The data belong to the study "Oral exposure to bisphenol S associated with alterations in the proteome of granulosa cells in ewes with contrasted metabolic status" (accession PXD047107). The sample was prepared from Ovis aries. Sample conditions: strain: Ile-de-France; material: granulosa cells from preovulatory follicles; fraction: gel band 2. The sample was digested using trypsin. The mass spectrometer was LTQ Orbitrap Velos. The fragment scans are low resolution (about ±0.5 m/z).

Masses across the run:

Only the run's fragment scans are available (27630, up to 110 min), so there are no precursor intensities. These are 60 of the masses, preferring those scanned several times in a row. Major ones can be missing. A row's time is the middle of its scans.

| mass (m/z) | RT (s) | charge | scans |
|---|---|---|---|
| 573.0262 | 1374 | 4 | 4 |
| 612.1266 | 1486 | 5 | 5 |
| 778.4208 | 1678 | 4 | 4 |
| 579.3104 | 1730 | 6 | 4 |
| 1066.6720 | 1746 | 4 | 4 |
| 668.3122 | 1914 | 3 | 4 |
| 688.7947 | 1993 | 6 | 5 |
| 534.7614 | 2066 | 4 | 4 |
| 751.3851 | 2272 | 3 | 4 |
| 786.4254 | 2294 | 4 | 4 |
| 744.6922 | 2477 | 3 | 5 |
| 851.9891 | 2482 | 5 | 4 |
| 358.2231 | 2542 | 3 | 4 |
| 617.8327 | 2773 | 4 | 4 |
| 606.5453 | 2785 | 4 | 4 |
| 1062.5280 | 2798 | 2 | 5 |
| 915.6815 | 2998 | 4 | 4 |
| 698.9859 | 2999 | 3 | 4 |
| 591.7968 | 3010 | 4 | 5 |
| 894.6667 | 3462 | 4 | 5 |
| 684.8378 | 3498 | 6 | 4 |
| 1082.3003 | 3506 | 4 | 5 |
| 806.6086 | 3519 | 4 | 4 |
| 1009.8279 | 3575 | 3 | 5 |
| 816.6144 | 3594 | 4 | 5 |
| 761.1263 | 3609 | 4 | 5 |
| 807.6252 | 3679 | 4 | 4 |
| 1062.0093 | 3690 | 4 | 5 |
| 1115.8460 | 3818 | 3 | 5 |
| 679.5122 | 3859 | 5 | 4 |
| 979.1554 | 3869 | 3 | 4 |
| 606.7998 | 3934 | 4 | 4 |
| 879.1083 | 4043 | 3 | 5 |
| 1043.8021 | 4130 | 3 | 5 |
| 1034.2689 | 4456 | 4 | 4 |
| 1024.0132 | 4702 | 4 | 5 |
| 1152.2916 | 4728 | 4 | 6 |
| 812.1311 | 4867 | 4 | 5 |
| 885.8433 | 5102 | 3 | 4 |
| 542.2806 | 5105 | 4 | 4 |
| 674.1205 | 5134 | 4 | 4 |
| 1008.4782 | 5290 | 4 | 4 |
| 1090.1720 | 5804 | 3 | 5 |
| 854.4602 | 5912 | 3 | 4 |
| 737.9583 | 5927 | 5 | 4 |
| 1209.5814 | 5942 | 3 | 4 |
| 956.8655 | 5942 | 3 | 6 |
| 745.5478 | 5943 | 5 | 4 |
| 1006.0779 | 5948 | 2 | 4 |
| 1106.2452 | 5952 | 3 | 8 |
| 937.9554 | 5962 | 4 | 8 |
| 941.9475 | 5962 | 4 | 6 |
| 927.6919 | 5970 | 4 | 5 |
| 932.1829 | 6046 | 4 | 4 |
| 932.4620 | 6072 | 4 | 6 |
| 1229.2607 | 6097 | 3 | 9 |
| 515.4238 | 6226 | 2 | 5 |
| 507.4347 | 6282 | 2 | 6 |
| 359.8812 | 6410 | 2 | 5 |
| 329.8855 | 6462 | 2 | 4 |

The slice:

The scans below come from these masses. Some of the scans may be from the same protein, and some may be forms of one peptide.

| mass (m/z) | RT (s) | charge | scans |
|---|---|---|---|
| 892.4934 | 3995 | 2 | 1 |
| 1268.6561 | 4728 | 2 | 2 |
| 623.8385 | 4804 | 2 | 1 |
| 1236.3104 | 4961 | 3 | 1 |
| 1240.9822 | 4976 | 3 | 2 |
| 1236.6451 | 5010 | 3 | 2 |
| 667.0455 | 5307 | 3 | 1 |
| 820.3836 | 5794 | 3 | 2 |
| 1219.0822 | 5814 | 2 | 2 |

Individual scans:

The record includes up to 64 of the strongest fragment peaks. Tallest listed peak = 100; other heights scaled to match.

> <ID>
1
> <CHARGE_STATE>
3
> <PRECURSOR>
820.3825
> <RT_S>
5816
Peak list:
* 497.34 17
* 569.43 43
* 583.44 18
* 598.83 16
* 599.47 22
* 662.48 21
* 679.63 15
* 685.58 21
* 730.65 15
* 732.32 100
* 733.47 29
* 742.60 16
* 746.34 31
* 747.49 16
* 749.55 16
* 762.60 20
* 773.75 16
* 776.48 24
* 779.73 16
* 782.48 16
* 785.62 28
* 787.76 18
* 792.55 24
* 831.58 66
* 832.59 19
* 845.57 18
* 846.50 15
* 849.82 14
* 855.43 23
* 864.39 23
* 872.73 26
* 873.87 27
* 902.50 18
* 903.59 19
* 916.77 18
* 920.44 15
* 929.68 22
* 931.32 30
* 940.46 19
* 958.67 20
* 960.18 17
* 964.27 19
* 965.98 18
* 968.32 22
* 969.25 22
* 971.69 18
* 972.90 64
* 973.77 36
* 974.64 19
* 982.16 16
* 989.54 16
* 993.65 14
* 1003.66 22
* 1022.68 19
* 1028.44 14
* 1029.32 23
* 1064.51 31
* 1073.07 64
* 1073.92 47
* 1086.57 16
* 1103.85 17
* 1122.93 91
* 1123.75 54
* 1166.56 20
Assigned peaks: 569.43 y4, 732.32 y5 +Y, 831.58 y6 +V, 902.50 y7 +A, 1003.66 y8 +T, 929.68 y16²⁺, 972.90 y17²⁺ +S, 1073.07 y19²⁺ +SL, 1122.93 y20²⁺ +V, 779.73 b15²⁺, 971.69 b10-NH3, 733.47 y5 M+1, 832.59 y6 M+1
Hits:
1) SQVSLSLSSVTTEDTAVYYC[Carbamidomethyl]AR plus a sodium ion in place of a proton (+21.982 Da), site not determined, probability 90%
Protein: Uncharacterized protein (A0AC11EC86)

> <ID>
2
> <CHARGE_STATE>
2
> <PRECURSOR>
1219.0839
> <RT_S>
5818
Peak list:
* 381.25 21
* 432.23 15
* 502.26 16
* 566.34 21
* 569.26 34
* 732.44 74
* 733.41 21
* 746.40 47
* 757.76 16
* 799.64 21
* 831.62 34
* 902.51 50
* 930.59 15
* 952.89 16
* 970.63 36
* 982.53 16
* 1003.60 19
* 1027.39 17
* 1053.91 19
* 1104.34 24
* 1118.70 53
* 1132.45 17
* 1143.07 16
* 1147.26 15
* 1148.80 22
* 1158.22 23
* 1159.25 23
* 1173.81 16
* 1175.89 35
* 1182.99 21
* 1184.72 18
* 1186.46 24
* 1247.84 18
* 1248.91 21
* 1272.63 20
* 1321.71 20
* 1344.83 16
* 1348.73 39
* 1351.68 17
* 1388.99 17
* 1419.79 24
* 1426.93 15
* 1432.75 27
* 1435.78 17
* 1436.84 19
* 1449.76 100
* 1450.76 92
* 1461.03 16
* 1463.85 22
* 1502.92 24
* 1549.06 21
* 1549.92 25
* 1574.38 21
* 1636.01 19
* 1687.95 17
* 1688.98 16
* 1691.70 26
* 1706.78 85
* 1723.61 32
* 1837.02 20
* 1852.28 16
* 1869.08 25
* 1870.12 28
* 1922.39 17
Relative to scan 1, the neutral mass is about 21.97 Da lighter. Shared peaks include that scan's y4, y5, y6, y7 and y8.
Assigned peaks: 569.26 y4, 732.44 y5 +Y, 831.62 y6 +V, 902.51 y7 +A, 1003.60 y8 +T, 1118.70 y9 +D, 1348.73 y11 +TE, 1449.76 y12 +T, 1175.89 y21²⁺, 1869.08 b18, 1432.75 y12-NH3, 970.63 b10-H2O, 1173.81 b12-NH3, 1687.95 b17-H2O, 733.41 y5 M+1, 1450.76 y12 M+1, 1870.12 b18 M+1
Hits:
1) SQVSLSLSSVTTEDTAVYYC[Carbamidomethyl]AR, probability 99%
Protein: Uncharacterized protein (A0AC11EC86)

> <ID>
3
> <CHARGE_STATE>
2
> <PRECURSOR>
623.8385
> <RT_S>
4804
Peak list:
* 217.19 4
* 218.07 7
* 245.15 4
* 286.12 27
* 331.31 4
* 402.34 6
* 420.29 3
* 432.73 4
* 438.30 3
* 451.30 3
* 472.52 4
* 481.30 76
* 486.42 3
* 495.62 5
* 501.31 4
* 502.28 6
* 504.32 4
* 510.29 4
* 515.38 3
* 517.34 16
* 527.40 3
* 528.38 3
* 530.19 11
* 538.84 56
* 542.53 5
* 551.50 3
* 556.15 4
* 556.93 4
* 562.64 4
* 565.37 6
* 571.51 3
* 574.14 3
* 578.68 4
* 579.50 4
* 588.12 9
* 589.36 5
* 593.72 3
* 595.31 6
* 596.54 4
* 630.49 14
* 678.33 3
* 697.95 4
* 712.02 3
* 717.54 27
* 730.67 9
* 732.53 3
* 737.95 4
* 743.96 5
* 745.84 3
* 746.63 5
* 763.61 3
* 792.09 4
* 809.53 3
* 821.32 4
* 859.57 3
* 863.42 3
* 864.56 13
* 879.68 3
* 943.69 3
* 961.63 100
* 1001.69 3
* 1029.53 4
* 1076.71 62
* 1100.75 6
Assigned peaks: 331.31 y3 +LAK, 402.34 y4 +A, 517.34 y5 +D, 630.49 y6 +L, 717.54 y7 +S, 864.56 y8 +F, 961.63 y9 +P, 481.30 y9²⁺, 1076.71 y10 +D, 538.84 y10²⁺, 286.12 b3 +GID, 530.19 b5 +PF, 730.67 b7 +SL, 1029.53 b10 +DAL, 1100.75 b11 +A, 943.69 y9-H2O, 502.28 a5
Hits:
1) GIDPFSLDALAK, probability 99%
Protein: Inactive C-alpha-formylglycine-generating enzyme 2 (JEQ12_012566, A0A835ZQ62)

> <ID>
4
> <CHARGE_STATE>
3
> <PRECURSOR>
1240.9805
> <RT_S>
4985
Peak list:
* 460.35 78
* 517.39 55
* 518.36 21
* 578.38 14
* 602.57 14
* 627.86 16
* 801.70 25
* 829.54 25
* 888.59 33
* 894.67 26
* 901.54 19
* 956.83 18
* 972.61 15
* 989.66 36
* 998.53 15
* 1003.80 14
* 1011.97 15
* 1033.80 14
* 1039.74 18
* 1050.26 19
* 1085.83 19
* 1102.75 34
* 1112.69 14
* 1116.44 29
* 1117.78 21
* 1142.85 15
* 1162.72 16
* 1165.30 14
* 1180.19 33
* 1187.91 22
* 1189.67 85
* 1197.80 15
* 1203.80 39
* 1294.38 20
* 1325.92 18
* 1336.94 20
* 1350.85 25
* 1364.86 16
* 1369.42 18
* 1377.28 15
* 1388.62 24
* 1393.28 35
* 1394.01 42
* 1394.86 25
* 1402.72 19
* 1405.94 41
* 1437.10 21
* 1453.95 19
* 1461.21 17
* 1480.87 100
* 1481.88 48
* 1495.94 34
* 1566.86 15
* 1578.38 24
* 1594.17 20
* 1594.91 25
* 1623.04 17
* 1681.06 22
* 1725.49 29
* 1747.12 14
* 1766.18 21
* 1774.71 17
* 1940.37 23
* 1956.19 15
Assigned peaks: 460.35 y3 +WVR, 517.39 y4 +G, 801.70 y7 +NAV, 888.59 y8 +S, 989.66 y9 +T, 1102.75 y10 +L, 1189.67 y11 +S, 1336.94 y12 +F, 1394.01 y13 +G, 1480.87 y14 +S, 1681.06 y16 +TV, 1956.19 y18 +TC[Propionamide], 1405.94 y26²⁺, 1117.78 y32³⁺, 1039.74 b10, 1766.18 b17, 1461.21 b28²⁺, 972.61 y9-NH3, 1594.17 b31-H2O²⁺, 518.36 y4 M+1, 1394.86 y13 M+1, 1481.88 y14 M+1
Hits:
1) LQESGPSLVKPSQTLSLTC[Propionamide]TVSGFSLTSNAVGWVR, probability 35%
2) none of these, probability 65%
Protein: Uncharacterized protein (A0AC11EC86), if the peptide is right

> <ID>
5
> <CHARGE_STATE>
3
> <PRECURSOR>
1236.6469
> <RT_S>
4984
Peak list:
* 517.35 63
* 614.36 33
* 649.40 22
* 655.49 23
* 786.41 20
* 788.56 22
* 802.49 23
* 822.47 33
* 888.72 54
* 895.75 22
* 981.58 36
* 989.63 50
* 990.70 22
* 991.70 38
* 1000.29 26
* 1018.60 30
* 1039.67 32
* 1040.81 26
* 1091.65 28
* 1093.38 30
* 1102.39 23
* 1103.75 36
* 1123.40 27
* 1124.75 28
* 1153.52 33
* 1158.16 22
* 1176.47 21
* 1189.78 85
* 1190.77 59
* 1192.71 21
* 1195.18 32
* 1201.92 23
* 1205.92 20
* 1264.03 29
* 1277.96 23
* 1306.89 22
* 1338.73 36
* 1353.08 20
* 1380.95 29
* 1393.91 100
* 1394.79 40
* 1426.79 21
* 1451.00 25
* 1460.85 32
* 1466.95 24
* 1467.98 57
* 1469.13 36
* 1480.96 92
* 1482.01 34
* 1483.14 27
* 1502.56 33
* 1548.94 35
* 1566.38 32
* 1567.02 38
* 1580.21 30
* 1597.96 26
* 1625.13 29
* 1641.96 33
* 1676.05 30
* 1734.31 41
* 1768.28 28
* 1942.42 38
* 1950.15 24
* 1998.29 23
Assigned peaks: 517.35 y4, 888.72 y8, 989.63 y9 +T, 1189.78 y11 +SL, 1393.91 y13 +GF, 1480.96 y14 +S, 1039.67 b10, 990.70 y9 M+1, 1040.81 b10 M+1, 1190.77 y11 M+1, 1394.79 y13 M+1, 1482.01 y14 M+1
Hits:
1) LQESGPSLVKPSQTLSLTC[Carbamidomethyl]TVSGFSLTSNAVGWVR selected as M+1, probability 80%
2) none of these, probability 20%
Protein: Uncharacterized protein (A0AC11EC86), if the peptide is right

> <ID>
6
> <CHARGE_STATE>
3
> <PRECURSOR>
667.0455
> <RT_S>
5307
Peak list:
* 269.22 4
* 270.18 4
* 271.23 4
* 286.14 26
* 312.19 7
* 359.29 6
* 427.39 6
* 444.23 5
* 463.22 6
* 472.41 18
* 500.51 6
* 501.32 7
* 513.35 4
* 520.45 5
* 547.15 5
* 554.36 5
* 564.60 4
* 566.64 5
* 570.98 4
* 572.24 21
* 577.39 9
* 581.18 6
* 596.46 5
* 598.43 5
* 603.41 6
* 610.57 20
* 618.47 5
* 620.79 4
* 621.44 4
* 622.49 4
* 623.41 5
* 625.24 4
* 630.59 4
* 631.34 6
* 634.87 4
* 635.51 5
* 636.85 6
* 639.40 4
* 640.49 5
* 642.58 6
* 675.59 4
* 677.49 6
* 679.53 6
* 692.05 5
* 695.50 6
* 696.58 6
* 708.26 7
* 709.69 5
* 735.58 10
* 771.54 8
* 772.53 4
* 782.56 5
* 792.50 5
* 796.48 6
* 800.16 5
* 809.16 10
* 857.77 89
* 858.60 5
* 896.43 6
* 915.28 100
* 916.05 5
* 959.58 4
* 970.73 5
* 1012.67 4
Against scan 3, the neutral mass is about 752.45 Da heavier. Recurring here: that scan's b3. Shifted by that mass, divided by the ion's charge: scan 3's y9²⁺ to 857.77 (y16²⁺ here), y10²⁺ to 915.28 (y17²⁺ here).
Assigned peaks: 359.29 y3 +ALR, 472.41 y4 +I, 642.58 y6 +GI, 771.54 y7 +E, 970.73 y9 +AK, 635.51 y12²⁺ +DAL, 692.05 y13²⁺ +L, 735.58 y14²⁺ +S, 809.16 y15²⁺ +F, 857.77 y16²⁺ +P, 572.24 y16³⁺, 915.28 y17²⁺ +D, 610.57 y17³⁺, 286.14 b3 +GID, 772.53 y7 M+1
Hits:
1) GIDPFSLDALAKEGIIALR, probability 99%
Protein: Inactive C-alpha-formylglycine-generating enzyme 2 (JEQ12_012566, A0A835ZQ62)

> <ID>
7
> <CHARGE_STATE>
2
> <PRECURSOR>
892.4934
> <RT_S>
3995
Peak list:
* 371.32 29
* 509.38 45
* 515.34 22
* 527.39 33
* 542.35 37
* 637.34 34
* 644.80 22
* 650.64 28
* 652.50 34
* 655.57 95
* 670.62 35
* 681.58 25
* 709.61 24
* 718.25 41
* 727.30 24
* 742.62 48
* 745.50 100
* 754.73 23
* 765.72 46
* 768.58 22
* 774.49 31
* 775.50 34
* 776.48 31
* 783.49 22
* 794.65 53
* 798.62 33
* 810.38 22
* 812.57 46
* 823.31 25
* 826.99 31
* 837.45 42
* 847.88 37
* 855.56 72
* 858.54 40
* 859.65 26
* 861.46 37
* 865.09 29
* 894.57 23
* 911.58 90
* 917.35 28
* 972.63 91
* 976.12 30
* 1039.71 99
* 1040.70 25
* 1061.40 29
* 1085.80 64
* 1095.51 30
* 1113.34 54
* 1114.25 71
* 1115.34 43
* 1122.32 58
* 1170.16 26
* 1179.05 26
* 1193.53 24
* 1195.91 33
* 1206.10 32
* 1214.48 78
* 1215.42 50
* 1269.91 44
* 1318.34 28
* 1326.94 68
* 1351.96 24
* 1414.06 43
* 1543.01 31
Assigned peaks: 745.50 y7, 972.63 y9 +VK, 1085.80 y10 +L, 1269.91 y12 +PS, 1326.94 y13 +G, 1414.06 y14 +S, 1543.01 y15 +E, 371.32 b3 +LQE, 515.34 b5 +SG, 812.57 b8 +PSL, 911.58 b9 +V, 1039.71 b10 +K, 1351.96 b13 +PSQ, 727.30 b14²⁺ +T, 783.49 b15²⁺ +L, 681.58 b7-H2O, 894.57 b9-NH3, 1040.70 b10 M+1
Hits:
1) LQESGPSLVKPSQTLSL, probability 99%
Protein: Uncharacterized protein (A0AC11EC86)

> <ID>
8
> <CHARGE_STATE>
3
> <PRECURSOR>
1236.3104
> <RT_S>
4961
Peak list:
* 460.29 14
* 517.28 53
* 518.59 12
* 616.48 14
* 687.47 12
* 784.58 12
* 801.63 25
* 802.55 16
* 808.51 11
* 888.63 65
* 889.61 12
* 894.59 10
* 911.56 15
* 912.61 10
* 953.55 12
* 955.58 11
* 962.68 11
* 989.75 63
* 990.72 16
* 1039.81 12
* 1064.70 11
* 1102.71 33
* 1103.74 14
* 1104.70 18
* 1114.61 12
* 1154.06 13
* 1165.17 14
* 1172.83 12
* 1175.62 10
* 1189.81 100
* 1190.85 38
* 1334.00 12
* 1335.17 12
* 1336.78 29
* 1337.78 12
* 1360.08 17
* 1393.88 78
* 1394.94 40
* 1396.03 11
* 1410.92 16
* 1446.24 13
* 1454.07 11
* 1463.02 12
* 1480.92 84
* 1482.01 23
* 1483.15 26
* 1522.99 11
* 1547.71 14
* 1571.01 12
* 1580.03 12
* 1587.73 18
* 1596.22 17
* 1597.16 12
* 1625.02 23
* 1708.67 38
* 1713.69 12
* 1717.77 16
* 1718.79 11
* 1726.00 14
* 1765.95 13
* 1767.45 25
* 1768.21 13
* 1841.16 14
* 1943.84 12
Assigned peaks: 460.29 y3 +WVR, 517.28 y4 +G, 616.48 y5 +V, 687.47 y6 +A, 801.63 y7 +N, 888.63 y8 +S, 989.75 y9 +T, 1102.71 y10 +L, 1189.81 y11 +S, 1336.78 y12 +F, 1393.88 y13 +G, 1480.92 y14 +S, 1580.03 y15 +V, 1841.16 y17 +C[Carbamidomethyl]T, 911.56 b9, 1039.81 b10 +K, 1064.70 b20²⁺, 1360.08 b26²⁺, 1454.07 b28²⁺ +TS, 1596.22 b31²⁺ +NAV, 1717.77 b33²⁺ +GW, 962.68 y18-H2O²⁺, 894.59 b9-NH3, 1708.67 b33-H2O²⁺, 784.58 y7-NH3 or a8, 802.55 y7 M+1, 889.61 y8 M+1, 912.61 b9 M+1, 990.72 y9 M+1, 1103.74 y10 M+1, 1190.85 y11 M+1, 1337.78 y12 M+1, 1394.94 y13 M+1, 1482.01 y14 M+1
Hits:
1) LQESGPSLVKPSQTLSLTC[Carbamidomethyl]TVSGFSLTSNAVGWVR, probability 99%
Protein: Uncharacterized protein (A0AC11EC86)

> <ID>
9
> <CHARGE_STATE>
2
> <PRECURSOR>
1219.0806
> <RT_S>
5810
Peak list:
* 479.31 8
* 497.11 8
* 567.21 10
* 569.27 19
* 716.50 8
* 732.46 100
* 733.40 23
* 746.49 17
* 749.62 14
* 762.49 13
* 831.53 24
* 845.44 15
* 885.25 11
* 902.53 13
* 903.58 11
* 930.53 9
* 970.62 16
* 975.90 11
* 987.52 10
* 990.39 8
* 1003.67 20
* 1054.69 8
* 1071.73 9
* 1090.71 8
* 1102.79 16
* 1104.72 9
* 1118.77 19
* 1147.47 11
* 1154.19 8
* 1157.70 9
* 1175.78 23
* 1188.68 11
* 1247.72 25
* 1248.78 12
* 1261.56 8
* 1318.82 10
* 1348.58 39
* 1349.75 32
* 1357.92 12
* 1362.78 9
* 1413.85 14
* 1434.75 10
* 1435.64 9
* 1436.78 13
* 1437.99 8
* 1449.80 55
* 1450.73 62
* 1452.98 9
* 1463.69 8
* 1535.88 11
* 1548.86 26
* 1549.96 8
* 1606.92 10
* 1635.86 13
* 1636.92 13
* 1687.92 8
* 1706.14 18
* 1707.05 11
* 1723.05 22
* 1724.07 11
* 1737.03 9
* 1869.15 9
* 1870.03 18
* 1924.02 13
Same precursor as scan 2 and at about the same time. Recurring here: scan 2's y5, y6, y7, y8, y9, y11, y12 and y21²⁺.
Assigned peaks: 569.27 y4, 732.46 y5 +Y, 831.53 y6 +V, 902.53 y7 +A, 1003.67 y8 +T, 1118.77 y9 +D, 1247.72 y10 +E, 1348.58 y11 +T, 1449.80 y12 +T, 1548.86 y13 +V, 1635.86 y14 +S, 1723.05 y15 +S, 1175.78 y21²⁺, 1434.75 b14, 1535.88 b15 +T, 1606.92 b16 +A, 1706.14 b17 +V, 1869.15 b18 +Y, 970.62 b10-H2O, 1071.73 b11-H2O, 1687.92 b17-H2O, 733.40 y5 M+1, 1248.78 y10 M+1, 1349.75 y11 M+1, 1435.64 b14 M+1, 1450.73 y12 M+1, 1549.96 y13 M+1, 1636.92 y14 M+1, 1707.05 b17 M+1, 1724.07 y15 M+1
Hits:
1) SQVSLSLSSVTTEDTAVYYC[Carbamidomethyl]AR, probability 99%
Protein: Uncharacterized protein (A0AC11EC86)

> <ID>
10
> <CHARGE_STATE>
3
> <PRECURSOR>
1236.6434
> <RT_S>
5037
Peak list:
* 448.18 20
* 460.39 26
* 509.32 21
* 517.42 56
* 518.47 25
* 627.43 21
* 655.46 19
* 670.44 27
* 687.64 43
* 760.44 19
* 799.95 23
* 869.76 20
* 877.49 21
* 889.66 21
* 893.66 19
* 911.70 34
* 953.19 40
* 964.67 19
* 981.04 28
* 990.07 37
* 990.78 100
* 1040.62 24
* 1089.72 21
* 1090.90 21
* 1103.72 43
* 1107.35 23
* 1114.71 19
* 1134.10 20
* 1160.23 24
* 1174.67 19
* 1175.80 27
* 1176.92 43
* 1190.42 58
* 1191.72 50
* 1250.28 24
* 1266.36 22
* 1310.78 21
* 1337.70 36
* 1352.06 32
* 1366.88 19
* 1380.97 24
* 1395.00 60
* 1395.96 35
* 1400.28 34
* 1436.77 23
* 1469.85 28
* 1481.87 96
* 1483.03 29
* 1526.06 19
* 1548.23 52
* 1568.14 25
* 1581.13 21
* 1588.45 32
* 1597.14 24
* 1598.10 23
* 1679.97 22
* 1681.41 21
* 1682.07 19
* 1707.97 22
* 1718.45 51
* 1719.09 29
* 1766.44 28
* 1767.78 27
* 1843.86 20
Compared with scan 8, the neutral mass is about 1.00 Da heavier. Recurring here: that scan's b9, y3, y4 and y6.
Assigned peaks: 460.39 y3 +WVR, 517.42 y4 +G, 687.64 y6 +AV, 889.66 y8 +SN[Deamidated], 990.78 y9 +T, 1103.72 y10 +L, 1337.70 y12 +FS, 1395.00 y13 +G, 1481.87 y14 +S, 1581.13 y15 +V, 1682.07 y16 +T, 911.70 b9, 1352.06 b13, 1767.78 b34²⁺, 670.44 y6-NH3, 893.66 b9-H2O, 518.47 y4 M+1, 1395.96 y13 M+1, 1483.03 y14 M+1
Hits:
1) LQESGPSLVKPSQTLSLTC[Carbamidomethyl]TVSGFSLTSN[Deamidated]AVGWVR, probability 95%
Protein: Uncharacterized protein (A0AC11EC86)

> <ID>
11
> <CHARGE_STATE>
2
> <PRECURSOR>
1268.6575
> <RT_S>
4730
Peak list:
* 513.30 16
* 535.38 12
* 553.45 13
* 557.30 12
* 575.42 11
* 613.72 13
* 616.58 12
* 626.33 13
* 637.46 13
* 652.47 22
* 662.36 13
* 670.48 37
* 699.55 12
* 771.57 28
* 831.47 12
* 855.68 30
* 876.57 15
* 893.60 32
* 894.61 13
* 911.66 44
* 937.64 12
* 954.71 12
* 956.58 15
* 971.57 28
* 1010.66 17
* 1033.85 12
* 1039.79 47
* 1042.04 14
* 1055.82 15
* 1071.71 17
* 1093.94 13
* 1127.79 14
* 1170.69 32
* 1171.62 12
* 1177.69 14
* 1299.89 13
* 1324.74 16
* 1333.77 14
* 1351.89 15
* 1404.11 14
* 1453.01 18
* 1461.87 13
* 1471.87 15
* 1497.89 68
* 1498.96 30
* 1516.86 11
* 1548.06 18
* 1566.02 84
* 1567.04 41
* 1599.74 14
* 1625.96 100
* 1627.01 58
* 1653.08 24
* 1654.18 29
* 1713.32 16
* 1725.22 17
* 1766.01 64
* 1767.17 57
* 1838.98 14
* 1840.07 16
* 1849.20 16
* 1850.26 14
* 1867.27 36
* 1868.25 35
Against scan 7, the neutral mass is about 752.33 Da heavier. Recurring here: scan 7's b9, b10 and b13. Shifted by that mass: scan 7's y7 to 1497.89 (y14 here).
Assigned peaks: 670.48 y6, 771.57 y7 +T, 971.57 y9 +SL, 1497.89 y14, 1625.96 y15 +K, 699.55 b7, 911.66 b9 +LV, 1039.79 b10 +K, 1351.89 b13 +PSQ, 1453.01 b14 +T, 1566.02 b15 +L, 1653.08 b16 +S, 1766.01 b17 +L, 1867.27 b18 +T, 652.47 y6-H2O, 893.60 b9-H2O, 1548.06 b15-H2O, 1849.20 b18-H2O, 1498.96 y14 M+1, 1567.04 b15 M+1, 1627.01 y15 M+1, 1654.18 b16 M+1, 1767.17 b17 M+1, 1850.26 b18-H2O M+1, 1868.25 b18 M+1
Hits:
1) LQESGPSLVKPSQTLSLTC[Carbamidomethyl]TVSGF, probability 90%
Protein: Uncharacterized protein (A0AC11EC86)

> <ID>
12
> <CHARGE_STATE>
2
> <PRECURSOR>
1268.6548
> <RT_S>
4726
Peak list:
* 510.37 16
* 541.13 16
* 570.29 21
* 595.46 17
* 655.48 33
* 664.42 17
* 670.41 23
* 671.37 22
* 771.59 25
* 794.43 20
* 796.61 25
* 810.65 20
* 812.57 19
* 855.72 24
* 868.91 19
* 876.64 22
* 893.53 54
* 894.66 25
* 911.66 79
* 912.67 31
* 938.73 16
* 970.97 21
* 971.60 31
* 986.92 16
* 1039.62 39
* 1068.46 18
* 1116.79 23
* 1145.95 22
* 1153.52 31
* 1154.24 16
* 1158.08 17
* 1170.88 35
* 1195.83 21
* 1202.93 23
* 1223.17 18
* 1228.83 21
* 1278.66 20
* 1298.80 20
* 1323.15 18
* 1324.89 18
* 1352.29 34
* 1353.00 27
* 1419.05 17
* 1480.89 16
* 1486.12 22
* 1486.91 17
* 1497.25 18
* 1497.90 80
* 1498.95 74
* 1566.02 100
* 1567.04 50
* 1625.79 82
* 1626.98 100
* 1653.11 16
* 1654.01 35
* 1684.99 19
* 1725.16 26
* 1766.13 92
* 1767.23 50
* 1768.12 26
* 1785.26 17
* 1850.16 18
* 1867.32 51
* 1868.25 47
Same precursor as scan 11 and at about the same time. The peaks in common include that scan's b15, b16, b17, y6, y7, y9, y14 and y15.
Assigned peaks: 510.37 y5, 670.41 y6 +C[Carbamidomethyl], 771.59 y7 +T, 971.60 y9 +SL, 1497.90 y14, 1625.79 y15 +K, 1725.16 y16 +V, 812.57 b8, 911.66 b9 +V, 1039.62 b10 +K, 1566.02 b15, 1653.11 b16 +S, 1766.13 b17 +L, 1480.89 y14-NH3, 595.46 b6-NH3, 893.53 b9-H2O, 1850.16 b18-NH3, 1195.83 a12, 912.67 b9 M+1, 1498.95 y14 M+1, 1567.04 b15 M+1, 1626.98 y15 M+1, 1767.23 b17 M+1
Hits:
1) LQESGPSLVKPSQTLSLTC[Carbamidomethyl]TVSGF, probability 90%
Protein: Uncharacterized protein (A0AC11EC86)

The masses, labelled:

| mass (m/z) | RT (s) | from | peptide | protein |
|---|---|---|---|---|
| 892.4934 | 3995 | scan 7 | LQESGPSLVKPSQTLSL | Uncharacterized protein (A0AC11EC86) |
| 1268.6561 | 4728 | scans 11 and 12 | LQESGPSLVKPSQTLSLTC[Carbamidomethyl]TVSGF | Uncharacterized protein (A0AC11EC86) |
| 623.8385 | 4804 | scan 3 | GIDPFSLDALAK | Inactive C-alpha-formylglycine-generating enzyme 2 (A0A835ZQ62) |
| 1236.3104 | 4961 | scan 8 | LQESGPSLVKPSQTLSLTC[Carbamidomethyl]TVSGFSLTSNAVGWVR | Uncharacterized protein (A0AC11EC86) |
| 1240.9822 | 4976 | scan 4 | LQESGPSLVKPSQTLSLTC[Propionamide]TVSGFSLTSNAVGWVR (only a guess) | Uncharacterized protein (A0AC11EC86), if the peptide is right |
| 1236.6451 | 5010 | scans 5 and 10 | LQESGPSLVKPSQTLSLTC[Carbamidomethyl]TVSGFSLTSN[Deamidated]AVGWVR | Uncharacterized protein (A0AC11EC86) |
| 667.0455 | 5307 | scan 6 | GIDPFSLDALAKEGIIALR | Inactive C-alpha-formylglycine-generating enzyme 2 (A0A835ZQ62) |
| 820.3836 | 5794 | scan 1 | SQVSLSLSSVTTEDTAVYYC[Carbamidomethyl]AR plus a sodium ion in place of a proton (+21.982 Da), site not determined | Uncharacterized protein (A0AC11EC86) |
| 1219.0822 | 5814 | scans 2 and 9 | SQVSLSLSSVTTEDTAVYYC[Carbamidomethyl]AR | Uncharacterized protein (A0AC11EC86) |

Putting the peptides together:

- Scans 1, 2, 7, 8, 9, 10, 11 and 12: 4 peptides of Uncharacterized protein (A0AC11EC86). These scans cover residues 40-74 and 112-133 of its 229 residues. Scans 4 and 5 may belong here too.
- Scans 3 and 6: 2 peptides of Inactive C-alpha-formylglycine-generating enzyme 2 (JEQ12_012566, A0A835ZQ62). These scans cover residues 296-314 of its 778 residues.